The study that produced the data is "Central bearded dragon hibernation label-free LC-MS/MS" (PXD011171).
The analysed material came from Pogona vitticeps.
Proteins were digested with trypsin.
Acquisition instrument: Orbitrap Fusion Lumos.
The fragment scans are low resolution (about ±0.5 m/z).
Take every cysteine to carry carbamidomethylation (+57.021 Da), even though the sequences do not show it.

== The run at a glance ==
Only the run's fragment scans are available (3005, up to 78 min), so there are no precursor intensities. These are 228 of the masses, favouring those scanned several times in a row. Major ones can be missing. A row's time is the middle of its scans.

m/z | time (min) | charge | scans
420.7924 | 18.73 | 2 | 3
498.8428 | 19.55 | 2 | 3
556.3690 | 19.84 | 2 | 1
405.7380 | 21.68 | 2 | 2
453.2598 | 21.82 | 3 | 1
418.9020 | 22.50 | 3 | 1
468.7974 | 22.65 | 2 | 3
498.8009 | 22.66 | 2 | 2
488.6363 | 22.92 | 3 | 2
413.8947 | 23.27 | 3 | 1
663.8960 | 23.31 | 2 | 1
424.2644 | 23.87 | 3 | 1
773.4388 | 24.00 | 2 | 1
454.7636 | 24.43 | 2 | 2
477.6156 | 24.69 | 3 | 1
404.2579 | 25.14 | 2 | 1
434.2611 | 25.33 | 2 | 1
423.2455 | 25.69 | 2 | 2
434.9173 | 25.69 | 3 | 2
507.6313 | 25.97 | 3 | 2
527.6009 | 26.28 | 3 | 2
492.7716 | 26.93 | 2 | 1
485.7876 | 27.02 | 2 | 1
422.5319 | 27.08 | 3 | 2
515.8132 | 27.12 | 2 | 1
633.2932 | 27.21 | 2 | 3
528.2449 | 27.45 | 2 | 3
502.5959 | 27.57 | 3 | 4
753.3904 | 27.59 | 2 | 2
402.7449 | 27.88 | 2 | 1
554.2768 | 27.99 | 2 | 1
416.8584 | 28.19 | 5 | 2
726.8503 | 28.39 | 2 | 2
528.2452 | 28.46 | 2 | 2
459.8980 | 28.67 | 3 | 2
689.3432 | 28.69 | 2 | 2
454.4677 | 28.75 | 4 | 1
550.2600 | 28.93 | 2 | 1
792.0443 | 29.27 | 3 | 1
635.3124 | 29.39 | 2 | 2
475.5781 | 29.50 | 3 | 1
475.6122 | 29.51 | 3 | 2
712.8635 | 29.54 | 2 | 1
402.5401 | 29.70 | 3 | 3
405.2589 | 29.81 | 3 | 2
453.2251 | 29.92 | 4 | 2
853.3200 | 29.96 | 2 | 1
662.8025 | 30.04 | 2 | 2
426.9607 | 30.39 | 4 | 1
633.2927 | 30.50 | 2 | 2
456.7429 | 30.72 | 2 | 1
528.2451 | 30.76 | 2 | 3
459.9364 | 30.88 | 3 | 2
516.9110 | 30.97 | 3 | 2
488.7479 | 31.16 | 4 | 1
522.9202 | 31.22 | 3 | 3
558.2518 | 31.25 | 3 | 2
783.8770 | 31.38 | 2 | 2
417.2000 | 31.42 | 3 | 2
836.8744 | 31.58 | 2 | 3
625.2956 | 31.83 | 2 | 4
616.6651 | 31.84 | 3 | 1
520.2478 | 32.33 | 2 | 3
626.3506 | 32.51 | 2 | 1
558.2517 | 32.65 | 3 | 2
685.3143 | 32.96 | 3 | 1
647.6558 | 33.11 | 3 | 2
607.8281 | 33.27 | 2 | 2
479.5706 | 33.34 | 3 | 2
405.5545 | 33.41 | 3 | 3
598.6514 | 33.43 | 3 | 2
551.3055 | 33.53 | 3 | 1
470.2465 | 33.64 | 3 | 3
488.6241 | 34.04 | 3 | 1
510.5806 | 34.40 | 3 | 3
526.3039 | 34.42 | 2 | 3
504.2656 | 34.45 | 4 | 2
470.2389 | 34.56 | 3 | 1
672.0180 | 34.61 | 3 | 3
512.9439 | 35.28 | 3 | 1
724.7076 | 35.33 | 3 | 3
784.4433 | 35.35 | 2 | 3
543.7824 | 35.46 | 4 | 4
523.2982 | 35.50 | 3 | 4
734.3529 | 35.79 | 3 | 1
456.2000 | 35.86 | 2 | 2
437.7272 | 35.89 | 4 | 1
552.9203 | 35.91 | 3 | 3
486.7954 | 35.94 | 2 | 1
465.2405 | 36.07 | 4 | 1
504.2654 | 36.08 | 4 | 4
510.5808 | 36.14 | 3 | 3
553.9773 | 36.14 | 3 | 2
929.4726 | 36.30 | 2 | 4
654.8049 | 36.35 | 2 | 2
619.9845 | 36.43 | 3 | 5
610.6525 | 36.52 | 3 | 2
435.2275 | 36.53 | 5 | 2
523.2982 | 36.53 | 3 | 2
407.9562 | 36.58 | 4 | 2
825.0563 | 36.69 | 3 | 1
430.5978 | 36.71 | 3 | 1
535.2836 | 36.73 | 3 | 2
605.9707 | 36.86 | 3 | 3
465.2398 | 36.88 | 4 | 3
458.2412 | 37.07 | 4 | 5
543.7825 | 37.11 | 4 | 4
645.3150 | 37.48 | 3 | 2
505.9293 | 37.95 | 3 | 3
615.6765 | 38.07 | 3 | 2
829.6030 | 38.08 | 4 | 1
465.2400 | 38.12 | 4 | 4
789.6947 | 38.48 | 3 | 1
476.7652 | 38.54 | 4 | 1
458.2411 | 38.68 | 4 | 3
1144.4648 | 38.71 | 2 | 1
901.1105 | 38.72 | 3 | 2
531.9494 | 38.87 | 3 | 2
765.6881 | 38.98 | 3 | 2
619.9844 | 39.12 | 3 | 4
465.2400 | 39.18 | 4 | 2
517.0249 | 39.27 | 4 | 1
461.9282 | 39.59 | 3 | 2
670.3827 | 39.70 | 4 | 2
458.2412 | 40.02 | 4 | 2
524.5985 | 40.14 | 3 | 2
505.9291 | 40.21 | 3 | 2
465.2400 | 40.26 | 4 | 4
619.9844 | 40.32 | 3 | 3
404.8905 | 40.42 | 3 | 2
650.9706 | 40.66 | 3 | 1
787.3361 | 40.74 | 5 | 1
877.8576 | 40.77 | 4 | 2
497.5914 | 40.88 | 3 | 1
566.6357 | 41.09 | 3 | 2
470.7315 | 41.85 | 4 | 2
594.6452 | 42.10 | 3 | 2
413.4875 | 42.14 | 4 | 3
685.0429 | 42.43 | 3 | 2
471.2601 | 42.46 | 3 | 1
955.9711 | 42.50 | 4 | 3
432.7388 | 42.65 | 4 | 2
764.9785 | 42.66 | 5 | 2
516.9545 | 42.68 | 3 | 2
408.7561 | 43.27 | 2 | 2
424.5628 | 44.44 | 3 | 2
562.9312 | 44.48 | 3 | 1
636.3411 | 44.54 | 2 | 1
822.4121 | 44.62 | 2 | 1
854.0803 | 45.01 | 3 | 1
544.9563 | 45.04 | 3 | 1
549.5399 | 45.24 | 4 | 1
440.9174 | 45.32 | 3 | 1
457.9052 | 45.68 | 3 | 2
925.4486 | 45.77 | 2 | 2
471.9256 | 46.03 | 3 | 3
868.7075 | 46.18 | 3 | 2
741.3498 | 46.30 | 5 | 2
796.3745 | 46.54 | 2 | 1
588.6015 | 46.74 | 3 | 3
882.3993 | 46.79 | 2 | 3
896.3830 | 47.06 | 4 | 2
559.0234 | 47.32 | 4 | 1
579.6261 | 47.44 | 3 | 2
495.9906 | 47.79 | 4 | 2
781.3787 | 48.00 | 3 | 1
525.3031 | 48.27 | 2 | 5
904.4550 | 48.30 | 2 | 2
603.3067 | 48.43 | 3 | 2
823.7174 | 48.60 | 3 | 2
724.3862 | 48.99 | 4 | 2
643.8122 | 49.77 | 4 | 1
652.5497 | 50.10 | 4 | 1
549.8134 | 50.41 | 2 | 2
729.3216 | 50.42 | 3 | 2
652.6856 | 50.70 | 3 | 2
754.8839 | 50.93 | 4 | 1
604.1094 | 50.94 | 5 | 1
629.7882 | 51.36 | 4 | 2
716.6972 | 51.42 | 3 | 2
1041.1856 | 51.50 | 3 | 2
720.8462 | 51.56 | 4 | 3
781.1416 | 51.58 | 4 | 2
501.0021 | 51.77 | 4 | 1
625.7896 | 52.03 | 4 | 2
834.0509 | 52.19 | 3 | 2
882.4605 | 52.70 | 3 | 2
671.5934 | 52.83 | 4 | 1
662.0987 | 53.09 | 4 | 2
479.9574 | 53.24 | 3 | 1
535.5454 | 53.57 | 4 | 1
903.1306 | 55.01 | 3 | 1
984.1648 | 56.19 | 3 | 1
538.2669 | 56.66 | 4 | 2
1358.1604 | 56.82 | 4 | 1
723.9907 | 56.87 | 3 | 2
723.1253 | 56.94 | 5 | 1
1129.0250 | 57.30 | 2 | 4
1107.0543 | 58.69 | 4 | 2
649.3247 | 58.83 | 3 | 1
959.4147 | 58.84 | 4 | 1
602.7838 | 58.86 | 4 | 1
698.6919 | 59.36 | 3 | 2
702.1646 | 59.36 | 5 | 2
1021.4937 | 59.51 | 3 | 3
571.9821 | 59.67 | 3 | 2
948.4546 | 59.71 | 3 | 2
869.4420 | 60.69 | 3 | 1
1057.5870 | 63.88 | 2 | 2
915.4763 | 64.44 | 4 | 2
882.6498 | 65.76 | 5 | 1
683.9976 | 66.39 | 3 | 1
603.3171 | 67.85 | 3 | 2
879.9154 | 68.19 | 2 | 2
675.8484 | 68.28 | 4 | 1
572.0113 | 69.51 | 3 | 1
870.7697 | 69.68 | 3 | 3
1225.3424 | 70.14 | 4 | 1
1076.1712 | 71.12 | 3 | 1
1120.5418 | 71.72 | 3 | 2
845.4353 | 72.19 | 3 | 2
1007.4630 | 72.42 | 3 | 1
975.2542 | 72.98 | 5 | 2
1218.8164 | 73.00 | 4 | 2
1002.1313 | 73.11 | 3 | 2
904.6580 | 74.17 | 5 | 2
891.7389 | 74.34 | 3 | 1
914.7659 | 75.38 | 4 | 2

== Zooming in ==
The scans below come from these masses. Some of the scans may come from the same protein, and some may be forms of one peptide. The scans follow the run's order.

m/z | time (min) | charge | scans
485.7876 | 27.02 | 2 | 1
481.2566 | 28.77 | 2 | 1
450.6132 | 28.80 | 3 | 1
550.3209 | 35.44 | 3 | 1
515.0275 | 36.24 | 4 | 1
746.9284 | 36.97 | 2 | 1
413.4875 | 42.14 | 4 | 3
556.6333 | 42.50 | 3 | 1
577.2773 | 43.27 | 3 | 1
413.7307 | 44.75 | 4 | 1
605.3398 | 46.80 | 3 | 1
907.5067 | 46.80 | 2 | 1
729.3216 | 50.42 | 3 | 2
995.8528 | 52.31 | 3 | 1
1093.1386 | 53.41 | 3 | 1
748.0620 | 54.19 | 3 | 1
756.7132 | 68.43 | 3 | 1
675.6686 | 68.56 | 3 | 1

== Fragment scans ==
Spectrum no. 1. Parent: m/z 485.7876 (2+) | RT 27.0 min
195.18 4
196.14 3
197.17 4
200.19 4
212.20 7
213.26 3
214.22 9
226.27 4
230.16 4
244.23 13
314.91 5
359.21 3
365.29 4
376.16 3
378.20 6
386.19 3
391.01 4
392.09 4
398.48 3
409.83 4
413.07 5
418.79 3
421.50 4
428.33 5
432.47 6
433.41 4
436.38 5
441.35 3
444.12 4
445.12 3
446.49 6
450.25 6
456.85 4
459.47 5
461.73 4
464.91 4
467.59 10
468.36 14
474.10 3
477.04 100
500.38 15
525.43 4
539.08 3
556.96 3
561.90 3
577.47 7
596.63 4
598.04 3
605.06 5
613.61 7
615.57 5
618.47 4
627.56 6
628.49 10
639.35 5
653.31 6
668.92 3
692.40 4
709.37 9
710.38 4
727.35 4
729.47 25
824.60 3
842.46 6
Best match: QLTKANAPK (near certain)
Protein: Glutamate dehydrogenase 1, mitochondrial (GLUD1, A0A6J0ULL7)
Ion assignments: 214.22 (a_2), 244.23 (y_2), 477.04 (parent-H2O^2), 500.38 (y_5), 525.43 (b_5-NH3), 628.49 (y_6), 639.35 (b_6-NH3), 709.37 (b_7-H2O), 727.35 (b_7), 729.47 (y_7), 842.46 (y_8)

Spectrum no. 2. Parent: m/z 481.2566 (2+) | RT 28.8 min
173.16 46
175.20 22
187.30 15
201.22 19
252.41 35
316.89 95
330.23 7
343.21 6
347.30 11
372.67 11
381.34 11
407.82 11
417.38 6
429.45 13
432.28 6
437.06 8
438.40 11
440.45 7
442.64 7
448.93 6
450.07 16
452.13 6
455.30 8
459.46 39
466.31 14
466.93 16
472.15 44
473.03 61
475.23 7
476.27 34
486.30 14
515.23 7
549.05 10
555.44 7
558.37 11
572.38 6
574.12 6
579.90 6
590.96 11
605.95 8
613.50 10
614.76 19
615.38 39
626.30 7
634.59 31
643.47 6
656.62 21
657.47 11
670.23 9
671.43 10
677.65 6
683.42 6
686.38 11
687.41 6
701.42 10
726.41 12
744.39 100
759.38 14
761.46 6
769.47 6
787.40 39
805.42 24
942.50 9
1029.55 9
Best match: SLEERATR (very likely)
Protein: Titin (TTN, A0ABM5EUM0)
Ion assignments: 173.16 (a_2), 175.20 (y_1), 201.22 (b_2), 252.41 (y_4^2), 316.89 (y_5^2), 347.30 (y_3), 381.34 (y_6^2), 459.46 (b_4), 472.15 (parent-H2O^2), 486.30 (y_4-NH3), 615.38 (b_5), 686.38 (b_6), 687.41 (b_6 M+1), 744.39 (y_6-NH3), 761.46 (y_6), 769.47 (b_7-H2O), 787.40 (b_7)

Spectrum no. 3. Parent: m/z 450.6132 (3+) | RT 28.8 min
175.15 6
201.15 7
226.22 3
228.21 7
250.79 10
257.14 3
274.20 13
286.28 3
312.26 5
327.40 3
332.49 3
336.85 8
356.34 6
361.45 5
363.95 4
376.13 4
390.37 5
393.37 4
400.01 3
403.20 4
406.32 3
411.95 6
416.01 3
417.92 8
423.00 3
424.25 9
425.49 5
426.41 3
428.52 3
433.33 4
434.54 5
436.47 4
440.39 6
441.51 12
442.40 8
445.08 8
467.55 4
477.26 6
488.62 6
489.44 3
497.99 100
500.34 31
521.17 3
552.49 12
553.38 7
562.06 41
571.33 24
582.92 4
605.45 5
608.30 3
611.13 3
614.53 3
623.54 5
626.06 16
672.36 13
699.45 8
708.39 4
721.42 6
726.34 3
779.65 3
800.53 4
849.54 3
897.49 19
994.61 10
Best match: VKKPPTKAPEVR (near certain)
Protein: Titin (TTN, A0ABM5EUM0)
Ion assignments: 175.15 (y_1), 228.21 (b_2), 250.79 (y_4^2), 257.14 (y_2-NH3), 274.20 (y_2), 356.34 (b_3), 390.37 (b_7^2), 403.20 (y_3), 497.99 (y_9^2), 500.34 (y_4), 562.06 (y_10^2), 571.33 (y_5), 626.06 (y_11^2), 699.45 (y_6), 779.65 (b_7), 800.53 (y_7), 897.49 (y_8), 994.61 (y_9)

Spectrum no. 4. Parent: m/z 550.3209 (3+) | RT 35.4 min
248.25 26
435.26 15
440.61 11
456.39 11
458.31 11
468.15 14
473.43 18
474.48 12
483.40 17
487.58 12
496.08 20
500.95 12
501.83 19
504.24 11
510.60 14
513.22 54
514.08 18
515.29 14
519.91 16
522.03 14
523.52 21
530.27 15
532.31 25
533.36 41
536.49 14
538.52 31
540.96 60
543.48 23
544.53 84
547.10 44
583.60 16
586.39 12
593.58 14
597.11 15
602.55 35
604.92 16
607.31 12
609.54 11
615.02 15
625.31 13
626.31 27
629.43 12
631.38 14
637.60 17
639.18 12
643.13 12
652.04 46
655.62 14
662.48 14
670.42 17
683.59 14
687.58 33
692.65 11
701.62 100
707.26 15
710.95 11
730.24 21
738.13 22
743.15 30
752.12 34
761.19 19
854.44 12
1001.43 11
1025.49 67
Best match: RVVELSPERHVVTK (very likely)
Protein: Titin (TTN, A0ABM5EUM0)
Ion assignments: 248.25 (y_2), 483.40 (y_8^2), 544.53 (parent-H2O^3), 583.60 (y_10^2 or y_5), 602.55 (b_10^2), 652.04 (b_11^2), 701.62 (b_12^2), 752.12 (b_13^2)

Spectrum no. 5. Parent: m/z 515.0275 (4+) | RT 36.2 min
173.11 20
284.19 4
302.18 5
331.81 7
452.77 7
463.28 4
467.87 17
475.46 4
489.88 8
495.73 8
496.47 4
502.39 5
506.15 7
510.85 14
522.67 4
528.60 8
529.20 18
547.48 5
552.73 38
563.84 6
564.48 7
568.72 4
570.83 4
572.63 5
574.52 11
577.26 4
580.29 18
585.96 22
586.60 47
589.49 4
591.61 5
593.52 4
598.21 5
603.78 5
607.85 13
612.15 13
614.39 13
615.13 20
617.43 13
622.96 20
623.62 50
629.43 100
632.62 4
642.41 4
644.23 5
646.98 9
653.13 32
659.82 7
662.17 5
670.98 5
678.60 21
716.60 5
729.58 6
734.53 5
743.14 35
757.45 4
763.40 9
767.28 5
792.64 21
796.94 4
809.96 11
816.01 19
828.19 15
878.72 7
Best match: TAETAVEKTVHVEHPRPR (near certain)
Protein: Titin (TTN, A0ABM5EUM0)
Ion assignments: 173.11 (b_2), 284.19 (b_3-H2O), 302.18 (b_3), 510.85 (parent-H2O^4), 552.73 (y_14^3), 563.84 (y_9^2), 614.39 (y_10^2), 629.43 (y_16^3), 653.13 (y_17^3), 678.60 (y_11^2), 743.14 (y_12^2), 792.64 (y_13^2), 828.19 (y_14^2), 878.72 (y_15^2)

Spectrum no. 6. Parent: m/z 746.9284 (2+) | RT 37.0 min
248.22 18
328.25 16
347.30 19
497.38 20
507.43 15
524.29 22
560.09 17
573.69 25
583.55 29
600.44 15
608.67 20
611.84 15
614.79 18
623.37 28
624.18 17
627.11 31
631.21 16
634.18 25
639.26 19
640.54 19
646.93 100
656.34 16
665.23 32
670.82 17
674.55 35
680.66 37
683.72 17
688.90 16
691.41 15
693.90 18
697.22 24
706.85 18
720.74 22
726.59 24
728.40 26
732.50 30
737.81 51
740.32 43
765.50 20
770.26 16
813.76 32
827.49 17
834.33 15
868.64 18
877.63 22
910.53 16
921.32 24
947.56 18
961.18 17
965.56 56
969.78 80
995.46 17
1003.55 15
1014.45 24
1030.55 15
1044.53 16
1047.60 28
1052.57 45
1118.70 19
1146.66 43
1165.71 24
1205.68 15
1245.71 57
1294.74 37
Best match: VVELSPERHVVTK (near certain)
Protein: Titin (TTN, A0ABM5EUM0)
Ion assignments: 248.22 (y_2), 328.25 (b_3), 347.30 (y_3), 583.55 (y_10^2 or y_5), 737.81 (parent-H2O^2), 868.64 (y_7), 910.53 (b_8), 947.56 (y_8-H2O), 965.56 (y_8), 1030.55 (b_9-NH3), 1047.60 (b_9), 1052.57 (y_9), 1118.70 (a_10), 1146.66 (b_10), 1165.71 (y_10), 1245.71 (b_11), 1294.74 (y_11)

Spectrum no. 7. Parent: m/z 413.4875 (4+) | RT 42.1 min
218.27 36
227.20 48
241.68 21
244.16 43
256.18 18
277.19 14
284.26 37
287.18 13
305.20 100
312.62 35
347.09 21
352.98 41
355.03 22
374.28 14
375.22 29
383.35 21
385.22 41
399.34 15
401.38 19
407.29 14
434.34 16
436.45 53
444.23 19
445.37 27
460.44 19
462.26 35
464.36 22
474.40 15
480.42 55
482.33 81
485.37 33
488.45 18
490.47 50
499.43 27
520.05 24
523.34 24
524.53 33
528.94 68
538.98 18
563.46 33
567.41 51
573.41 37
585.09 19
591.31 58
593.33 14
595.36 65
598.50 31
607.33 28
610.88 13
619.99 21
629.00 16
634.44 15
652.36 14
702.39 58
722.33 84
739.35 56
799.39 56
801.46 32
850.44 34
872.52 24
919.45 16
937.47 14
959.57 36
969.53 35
Best match: VREPLPSAVEQAAKR (near certain)
Protein: Titin (TTN, A0ABM5EUM0)
Ion assignments: 241.68 (b_4^2), 256.18 (b_2), 287.18 (y_5^2), 352.98 (y_10^3), 374.28 (y_3), 385.22 (b_3), 401.38 (y_7^2), 445.37 (y_4), 480.42 (y_9^2), 482.33 (b_4), 528.94 (y_10^2), 573.41 (y_5), 595.36 (b_5), 702.39 (y_6), 739.35 (b_14^2), 801.46 (y_7), 850.44 (b_8), 872.52 (y_8), 959.57 (y_9)

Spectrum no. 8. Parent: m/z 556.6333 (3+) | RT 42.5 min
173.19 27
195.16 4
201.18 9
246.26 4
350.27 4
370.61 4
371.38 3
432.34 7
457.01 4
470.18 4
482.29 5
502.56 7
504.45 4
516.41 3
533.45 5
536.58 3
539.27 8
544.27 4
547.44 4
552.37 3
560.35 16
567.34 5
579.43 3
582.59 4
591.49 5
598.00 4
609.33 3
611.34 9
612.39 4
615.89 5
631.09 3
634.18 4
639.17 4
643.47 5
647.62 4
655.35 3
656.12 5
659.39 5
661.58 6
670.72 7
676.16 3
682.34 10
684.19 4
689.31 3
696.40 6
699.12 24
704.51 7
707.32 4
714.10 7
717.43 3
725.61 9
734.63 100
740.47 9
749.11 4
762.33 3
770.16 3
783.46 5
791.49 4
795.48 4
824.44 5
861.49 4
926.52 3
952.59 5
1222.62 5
Best match: SLASEDIKKSYAEVK (near certain)
Protein: Titin (TTN, A0ABM5EUM0)
Ion assignments: 173.19 (a_2), 201.18 (b_2), 246.26 (y_2), 533.45 (y_9^2), 609.33 (y_5), 611.34 (b_11^2), 655.35 (y_11^2), 696.40 (y_6), 699.12 (y_12^2), 725.61 (y_13-H2O^2), 734.63 (y_13^2), 824.44 (y_7), 952.59 (y_8), 1222.62 (b_11)

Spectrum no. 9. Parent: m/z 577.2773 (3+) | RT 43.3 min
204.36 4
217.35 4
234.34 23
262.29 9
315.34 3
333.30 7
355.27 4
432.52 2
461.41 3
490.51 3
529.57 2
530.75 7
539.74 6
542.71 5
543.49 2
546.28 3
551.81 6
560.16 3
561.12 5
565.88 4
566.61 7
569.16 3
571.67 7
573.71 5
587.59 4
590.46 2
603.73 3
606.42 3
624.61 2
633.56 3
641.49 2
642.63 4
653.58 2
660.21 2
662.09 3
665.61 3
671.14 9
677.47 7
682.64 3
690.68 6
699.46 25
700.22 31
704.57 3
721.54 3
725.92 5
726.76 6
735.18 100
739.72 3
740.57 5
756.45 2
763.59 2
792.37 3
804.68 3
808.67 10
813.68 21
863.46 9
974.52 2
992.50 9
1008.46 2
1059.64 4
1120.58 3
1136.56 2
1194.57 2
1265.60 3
Best match: NFAGGYKEWSEKEGK (near certain)
Protein: Thiosulfate:glutathione sulfurtransferase (TSTD1, A0ABM5F3E9)
Ion assignments: 204.36 (y_2), 234.34 (a_2), 262.29 (b_2), 461.41 (y_4), 561.12 (y_9^2), 590.46 (y_5), 642.63 (y_10^2), 671.14 (y_11^2), 677.47 (y_6), 699.46 (y_12^2 or b_12^2), 735.18 (y_13^2), 792.37 (b_14^2), 808.67 (y_14^2), 863.46 (y_7), 974.52 (y_8-H2O), 992.50 (y_8), 1120.58 (y_9)

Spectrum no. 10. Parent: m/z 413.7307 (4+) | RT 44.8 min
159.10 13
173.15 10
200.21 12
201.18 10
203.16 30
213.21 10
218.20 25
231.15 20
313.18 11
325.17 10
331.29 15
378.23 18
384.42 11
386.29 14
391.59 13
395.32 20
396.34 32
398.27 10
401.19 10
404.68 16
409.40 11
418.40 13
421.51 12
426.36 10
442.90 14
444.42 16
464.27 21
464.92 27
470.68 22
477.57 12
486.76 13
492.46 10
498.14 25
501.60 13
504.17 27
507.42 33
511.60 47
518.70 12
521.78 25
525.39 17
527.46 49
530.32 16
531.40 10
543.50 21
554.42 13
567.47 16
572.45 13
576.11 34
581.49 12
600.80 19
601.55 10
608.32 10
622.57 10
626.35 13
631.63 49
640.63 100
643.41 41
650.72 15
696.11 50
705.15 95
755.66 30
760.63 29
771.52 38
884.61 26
Best match: AATEEEHLKAQLLAK (near certain)
Protein: MICOS complex subunit MIC19 isoform X1 (CHCHD3, A0A6J0UCK6)
Ion assignments: 218.20 (y_2), 331.29 (y_3), 386.29 (y_7^2), 409.40 (parent-H2O^4), 426.36 (y_4-H2O), 442.90 (y_8^2), 444.42 (y_4), 511.60 (y_9^2), 554.42 (y_5-H2O), 572.45 (y_5), 576.11 (y_10^2), 640.63 (y_11^2), 643.41 (y_6), 705.15 (y_12^2), 755.66 (y_13^2), 771.52 (y_7), 884.61 (y_8)

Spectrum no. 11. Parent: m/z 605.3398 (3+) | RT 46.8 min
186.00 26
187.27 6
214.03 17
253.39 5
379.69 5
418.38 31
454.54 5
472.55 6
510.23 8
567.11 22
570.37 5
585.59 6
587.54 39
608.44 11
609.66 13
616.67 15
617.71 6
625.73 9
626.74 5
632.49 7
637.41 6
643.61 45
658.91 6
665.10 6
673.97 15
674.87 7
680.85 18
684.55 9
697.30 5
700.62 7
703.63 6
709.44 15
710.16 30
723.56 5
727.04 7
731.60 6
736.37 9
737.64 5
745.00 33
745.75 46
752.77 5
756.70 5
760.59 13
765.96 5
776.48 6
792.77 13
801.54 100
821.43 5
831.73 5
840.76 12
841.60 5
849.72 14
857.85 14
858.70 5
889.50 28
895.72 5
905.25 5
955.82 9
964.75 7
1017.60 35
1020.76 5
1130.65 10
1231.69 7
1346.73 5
Best match: VIIAADTIKEQEQISR (near certain)
Protein: Titin (TTN, A0ABM5EUM0)
Ion assignments: 616.67 (y_10^2), 632.49 (y_5), 673.97 (y_11^2), 684.55 (b_7), 709.44 (y_12^2), 745.00 (y_13^2), 760.59 (y_6), 801.54 (y_14^2), 857.85 (y_15^2), 889.50 (y_7), 1017.60 (y_8), 1130.65 (y_9), 1231.69 (y_10), 1346.73 (y_11)

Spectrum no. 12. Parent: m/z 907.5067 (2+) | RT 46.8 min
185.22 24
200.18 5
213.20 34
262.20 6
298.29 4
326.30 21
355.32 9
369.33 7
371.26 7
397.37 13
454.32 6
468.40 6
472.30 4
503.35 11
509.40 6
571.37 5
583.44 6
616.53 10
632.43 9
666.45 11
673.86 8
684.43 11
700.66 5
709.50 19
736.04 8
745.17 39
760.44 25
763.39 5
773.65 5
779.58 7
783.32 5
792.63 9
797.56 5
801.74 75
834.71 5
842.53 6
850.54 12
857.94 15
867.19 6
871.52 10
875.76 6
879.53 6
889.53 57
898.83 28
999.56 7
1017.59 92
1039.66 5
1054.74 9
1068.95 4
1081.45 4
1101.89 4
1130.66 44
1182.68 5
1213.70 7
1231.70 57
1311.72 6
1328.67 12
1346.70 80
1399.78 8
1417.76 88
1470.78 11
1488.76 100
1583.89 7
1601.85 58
Same neutral mass as scan 11, in a different charge state and at about the same time. Recurring here: scan 11's y_10, y_10^2, y_11, y_11^2, y_12^2, y_13^2, y_14^2 and y_15^2.
Best match: VIIAADTIKEQEQISR (near certain)
Protein: Titin (TTN, A0ABM5EUM0)
Ion assignments: 185.22 (a_2), 213.20 (b_2), 262.20 (y_2), 298.29 (a_3), 326.30 (b_3), 369.33 (a_4), 397.37 (b_4), 468.40 (b_5), 503.35 (y_4), 509.40 (y_8^2), 583.44 (b_6), 616.53 (y_10^2), 632.43 (y_5), 666.45 (b_7-H2O), 673.86 (y_11^2), 684.43 (b_7), 709.50 (y_12^2), 736.04 (y_13-H2O^2), 745.17 (y_13^2), 760.44 (y_6), 779.58 (b_8-H2O), 792.63 (y_14-H2O^2), 797.56 (b_8), 801.74 (y_14^2), 857.94 (y_15^2), 871.52 (y_7-H2O), 889.53 (y_7), 898.83 (parent-H2O^2), 999.56 (y_8-H2O), 1017.59 (y_8), 1054.74 (b_10), 1130.66 (y_9), 1182.68 (b_11), 1213.70 (y_10-H2O), 1231.70 (y_10), 1311.72 (b_12), 1328.67 (y_11-H2O), 1346.70 (y_11), 1399.78 (y_12-H2O), 1417.76 (y_12), 1470.78 (y_13-H2O), 1488.76 (y_13), 1583.89 (y_14-H2O), 1601.85 (y_14)

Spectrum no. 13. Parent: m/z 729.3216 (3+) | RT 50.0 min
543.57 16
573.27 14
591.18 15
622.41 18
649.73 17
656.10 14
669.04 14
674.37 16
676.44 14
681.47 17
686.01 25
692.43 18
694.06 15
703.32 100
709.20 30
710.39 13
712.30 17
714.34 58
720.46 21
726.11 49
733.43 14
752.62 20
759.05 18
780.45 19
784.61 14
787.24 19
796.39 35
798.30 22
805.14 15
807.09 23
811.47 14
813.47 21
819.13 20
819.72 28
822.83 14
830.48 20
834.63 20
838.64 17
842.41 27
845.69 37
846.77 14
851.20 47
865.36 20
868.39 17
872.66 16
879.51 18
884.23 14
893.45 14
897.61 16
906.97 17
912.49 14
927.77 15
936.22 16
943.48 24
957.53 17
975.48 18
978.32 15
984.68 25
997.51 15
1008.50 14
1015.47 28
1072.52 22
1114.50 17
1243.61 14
Best match: SMSSMKESFVEM[Oxidation]SSTSVMGK (near certain)
Protein: Titin (TTN, A0ABM5EUM0)
Ion assignments: 622.41 (y_6), 703.32 (y_13^2), 709.20 (y_7), 710.39 (y_7 M+1), 796.39 (y_8), 868.39 (b_8), 897.61 (y_16^2), 943.48 (y_9), 984.68 (y_18^2), 1015.47 (b_9), 1072.52 (y_10), 1114.50 (b_10), 1243.61 (b_11)

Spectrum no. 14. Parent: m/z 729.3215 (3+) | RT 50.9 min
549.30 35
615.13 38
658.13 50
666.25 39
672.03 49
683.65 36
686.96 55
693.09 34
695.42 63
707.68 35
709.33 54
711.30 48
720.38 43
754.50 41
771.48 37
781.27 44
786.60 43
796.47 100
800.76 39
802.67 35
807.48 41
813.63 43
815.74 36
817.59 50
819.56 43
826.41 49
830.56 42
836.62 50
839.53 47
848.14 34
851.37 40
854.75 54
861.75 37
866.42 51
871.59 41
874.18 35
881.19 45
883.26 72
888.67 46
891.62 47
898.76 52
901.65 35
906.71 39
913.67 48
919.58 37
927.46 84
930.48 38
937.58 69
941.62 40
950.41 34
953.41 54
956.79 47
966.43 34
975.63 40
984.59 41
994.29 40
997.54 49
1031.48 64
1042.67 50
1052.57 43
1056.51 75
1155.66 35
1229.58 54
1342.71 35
The same precursor as scan 13. A modification may sit on another residue here, which would move the fragments between the two sites. Shared peaks include that scan's y_7, y_8 and y_18^2.
Best match: SMSSM[Oxidation]KESFVEMSSTSVMGK (likely) or SM[Oxidation]SSMKESFVEMSSTSVMGK (long shot)
Protein: Titin (TTN, A0ABM5EUM0)
Ion assignments, taking the likeliest candidate: 695.42 (y_13^2), 709.33 (y_7), 796.47 (y_8), 927.46 (y_9), 984.59 (y_18^2), 1031.48 (b_9), 1056.51 (y_10), 1155.66 (y_11)

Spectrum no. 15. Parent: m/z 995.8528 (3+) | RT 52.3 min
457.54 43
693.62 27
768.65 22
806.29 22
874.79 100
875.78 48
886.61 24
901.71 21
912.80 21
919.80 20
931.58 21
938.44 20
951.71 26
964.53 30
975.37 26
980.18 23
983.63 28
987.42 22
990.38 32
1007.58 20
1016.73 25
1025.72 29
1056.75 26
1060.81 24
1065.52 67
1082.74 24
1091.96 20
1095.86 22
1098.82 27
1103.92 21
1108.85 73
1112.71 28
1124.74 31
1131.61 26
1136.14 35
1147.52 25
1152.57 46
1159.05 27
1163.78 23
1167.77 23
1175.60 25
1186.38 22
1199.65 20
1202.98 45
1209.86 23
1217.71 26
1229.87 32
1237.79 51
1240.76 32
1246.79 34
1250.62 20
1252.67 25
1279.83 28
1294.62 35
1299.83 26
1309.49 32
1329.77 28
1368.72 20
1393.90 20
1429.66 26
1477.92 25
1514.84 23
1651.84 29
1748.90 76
Best match: KAQAGAAAVGAEVLPPWKQEGYVATSETR (near certain)
Protein: Titin (TTN, A0ABM5EUM0)
Ion assignments: 768.65 (b_9), 874.79 (y_15^2), 931.58 (y_16^2), 983.63 (y_9), 1007.58 (b_12-H2O), 1025.72 (b_12), 1112.71 (y_10), 1124.74 (b_13), 1159.05 (y_21^2), 1237.79 (b_14), 1240.76 (y_11), 1294.62 (y_25^2), 1329.77 (y_26^2), 1368.72 (y_12), 1393.90 (y_27^2), 1429.66 (y_28^2), 1651.84 (y_14), 1748.90 (y_15)

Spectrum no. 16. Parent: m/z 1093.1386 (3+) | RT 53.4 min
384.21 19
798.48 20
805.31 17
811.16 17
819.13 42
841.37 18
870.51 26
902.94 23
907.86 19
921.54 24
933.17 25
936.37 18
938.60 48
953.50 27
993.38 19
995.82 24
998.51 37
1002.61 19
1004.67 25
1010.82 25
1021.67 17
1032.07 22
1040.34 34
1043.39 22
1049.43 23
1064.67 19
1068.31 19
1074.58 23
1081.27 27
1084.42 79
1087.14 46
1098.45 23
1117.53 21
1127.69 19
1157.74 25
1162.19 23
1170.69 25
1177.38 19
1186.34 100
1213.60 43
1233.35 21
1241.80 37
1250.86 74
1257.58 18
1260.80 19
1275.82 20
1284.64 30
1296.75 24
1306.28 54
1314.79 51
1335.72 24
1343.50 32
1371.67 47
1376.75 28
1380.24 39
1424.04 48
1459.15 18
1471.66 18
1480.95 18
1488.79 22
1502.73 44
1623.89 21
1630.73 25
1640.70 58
Best match: TSGDASMQEGFSSQSFQMSASKQEASFSSSR (near certain)
Protein: Titin (TTN, A0ABM5EUM0)
Ion assignments: 870.51 (y_8), 933.17 (y_17^2), 936.37 (a_10), 998.51 (y_9), 1040.34 (y_19^2), 1084.42 (y_20^2), 1087.14 (parent-H2O^3), 1157.74 (y_21^2), 1186.34 (y_22^2), 1213.60 (y_11), 1250.86 (y_23^2), 1284.64 (y_12), 1314.79 (y_24^2), 1371.67 (y_13), 1380.24 (y_25^2), 1424.04 (y_26^2), 1459.15 (y_27^2), 1502.73 (y_14), 1630.73 (y_15)

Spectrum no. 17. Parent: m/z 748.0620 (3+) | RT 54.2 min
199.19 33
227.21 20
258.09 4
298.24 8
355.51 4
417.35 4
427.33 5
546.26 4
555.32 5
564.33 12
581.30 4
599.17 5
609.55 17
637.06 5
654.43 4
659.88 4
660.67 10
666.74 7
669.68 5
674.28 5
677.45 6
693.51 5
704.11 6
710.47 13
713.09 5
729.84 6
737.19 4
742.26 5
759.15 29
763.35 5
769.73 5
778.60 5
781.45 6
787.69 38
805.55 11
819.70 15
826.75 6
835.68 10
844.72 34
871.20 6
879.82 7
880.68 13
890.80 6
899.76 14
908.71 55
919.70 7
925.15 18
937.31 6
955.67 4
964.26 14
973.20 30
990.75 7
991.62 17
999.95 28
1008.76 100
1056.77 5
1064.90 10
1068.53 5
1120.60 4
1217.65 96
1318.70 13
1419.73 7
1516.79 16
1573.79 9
Best match: IIAEGANGPTTPEADKIFLER (near certain)
Protein: Glutamate dehydrogenase 1, mitochondrial (GLUD1, A0A6J0ULL7)
Ion assignments: 199.19 (a_2), 227.21 (b_2), 298.24 (b_3), 417.35 (y_3), 427.33 (b_4), 546.26 (y_4-H2O), 555.32 (b_6), 564.33 (y_4), 609.55 (y_10^2), 659.88 (y_11^2), 677.45 (y_5), 742.26 (parent-H2O^3), 759.15 (y_13^2), 778.60 (y_14-H2O^2), 787.69 (y_14^2), 805.55 (y_6), 835.68 (y_15-H2O^2), 844.72 (y_15^2), 899.76 (y_17-H2O^2), 908.71 (y_17^2), 964.26 (y_18-H2O^2), 973.20 (y_18^2), 991.62 (y_8), 999.95 (y_19-NH3^2 or y_19-H2O^2), 1008.76 (y_19^2), 1064.90 (y_20^2), 1120.60 (y_9), 1217.65 (y_10), 1318.70 (y_11), 1516.79 (y_13), 1573.79 (y_14)

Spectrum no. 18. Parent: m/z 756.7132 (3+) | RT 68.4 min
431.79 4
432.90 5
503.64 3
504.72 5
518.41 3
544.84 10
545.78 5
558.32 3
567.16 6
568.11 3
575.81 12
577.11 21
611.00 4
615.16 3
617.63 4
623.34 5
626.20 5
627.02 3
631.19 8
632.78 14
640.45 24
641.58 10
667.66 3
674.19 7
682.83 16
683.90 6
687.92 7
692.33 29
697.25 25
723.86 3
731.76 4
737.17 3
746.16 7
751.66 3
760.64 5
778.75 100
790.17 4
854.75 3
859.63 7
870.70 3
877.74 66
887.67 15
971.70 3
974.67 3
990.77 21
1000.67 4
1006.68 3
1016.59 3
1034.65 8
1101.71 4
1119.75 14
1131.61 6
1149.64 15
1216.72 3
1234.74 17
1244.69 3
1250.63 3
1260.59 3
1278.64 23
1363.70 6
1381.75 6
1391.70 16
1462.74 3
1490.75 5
Best match: SRKEEQEFDELVSFIQQR (very likely)
Protein: Titin (TTN, A0ABM5EUM0)
Ion assignments: 631.19 (b_10-H2O^2), 682.83 (y_11-H2O^2 or y_11-NH3^2), 746.16 (b_12^2), 778.75 (y_6), 877.74 (y_7), 887.67 (b_7), 990.77 (y_8), 1016.59 (b_8-H2O), 1034.65 (b_8), 1119.75 (y_9), 1131.61 (b_9-H2O), 1149.64 (b_9), 1234.74 (y_10), 1278.64 (b_10), 1381.75 (y_11), 1391.70 (b_11), 1490.75 (b_12)

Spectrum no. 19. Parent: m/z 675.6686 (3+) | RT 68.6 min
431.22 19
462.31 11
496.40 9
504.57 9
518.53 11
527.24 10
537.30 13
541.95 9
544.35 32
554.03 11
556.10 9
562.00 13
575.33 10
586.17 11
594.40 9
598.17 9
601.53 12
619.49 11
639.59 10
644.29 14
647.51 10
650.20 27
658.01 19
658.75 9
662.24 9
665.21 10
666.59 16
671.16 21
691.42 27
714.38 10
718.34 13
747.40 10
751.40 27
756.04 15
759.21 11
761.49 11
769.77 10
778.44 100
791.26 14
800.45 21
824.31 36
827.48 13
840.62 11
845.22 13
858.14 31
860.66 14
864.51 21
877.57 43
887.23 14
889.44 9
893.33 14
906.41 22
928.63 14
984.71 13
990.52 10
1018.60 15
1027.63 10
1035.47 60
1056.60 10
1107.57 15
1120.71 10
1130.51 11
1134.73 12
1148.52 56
Compared with scan 18, the neutral mass is about 243.13 Da lighter. Recurring here: scan 18's y_6, y_7 and y_8. Moved by the same mass: scan 18's b_7 to 644.29 (b_5 here), b_9 to 906.41 (b_7 here), b_10 to 1035.47 (b_8 here), b_11 to 1148.52 (b_9 here).
Best match: KEEQEFDELVSFIQQR (near certain)
Protein: Titin (TTN, A0ABM5EUM0)
Ion assignments: 431.22 (y_3), 518.53 (b_8^2), 544.35 (y_4), 644.29 (b_5), 691.42 (y_5), 756.04 (y_12^2), 778.44 (y_6), 877.57 (y_7), 906.41 (b_7), 990.52 (y_8), 1035.47 (b_8), 1130.51 (b_9-H2O), 1148.52 (b_9)

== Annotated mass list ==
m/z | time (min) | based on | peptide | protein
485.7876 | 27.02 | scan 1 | QLTKANAPK | GLUD1
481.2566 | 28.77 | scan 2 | SLEERATR | TTN
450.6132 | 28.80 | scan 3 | VKKPPTKAPEVR | TTN
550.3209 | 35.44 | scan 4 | RVVELSPERHVVTK | TTN
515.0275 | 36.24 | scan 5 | TAETAVEKTVHVEHPRPR | TTN
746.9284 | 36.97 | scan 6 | VVELSPERHVVTK | TTN
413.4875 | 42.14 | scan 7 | VREPLPSAVEQAAKR | TTN
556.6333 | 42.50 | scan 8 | SLASEDIKKSYAEVK | TTN
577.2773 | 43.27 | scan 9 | NFAGGYKEWSEKEGK | TSTD1
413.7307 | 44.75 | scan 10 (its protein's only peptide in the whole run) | AATEEEHLKAQLLAK | CHCHD3 (rests on one peptide)
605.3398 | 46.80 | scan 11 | VIIAADTIKEQEQISR | TTN
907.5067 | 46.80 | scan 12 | VIIAADTIKEQEQISR | TTN
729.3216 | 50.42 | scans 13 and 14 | SMSSMKESFVEM[Oxidation]SSTSVMGK | TTN
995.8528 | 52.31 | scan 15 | KAQAGAAAVGAEVLPPWKQEGYVATSETR | TTN
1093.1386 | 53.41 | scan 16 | TSGDASMQEGFSSQSFQMSASKQEASFSSSR | TTN
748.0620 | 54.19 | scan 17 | IIAEGANGPTTPEADKIFLER | GLUD1
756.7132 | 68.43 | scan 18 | SRKEEQEFDELVSFIQQR | TTN
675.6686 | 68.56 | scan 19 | KEEQEFDELVSFIQQR | TTN

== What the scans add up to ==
- Scans 1 and 17: 2 peptides of Glutamate dehydrogenase 1, mitochondrial (GLUD1, A0A6J0ULL7). These scans cover residues 385-393 and 398-418 of its 556 residues.
- Scans 2, 3, 4, 5, 6, 7, 8, 11, 12, 13, 14, 15, 16, 18 and 19: 13 peptides of Titin (TTN, A0ABM5EUM0). These scans cover residues 340-368, 448-462, 531-546, 713-726, 758-775, 9824-9841, 10848-10859, 34618-34625, 34930-34944, 35140-35170 and 35183-35202 of its 35318 residues.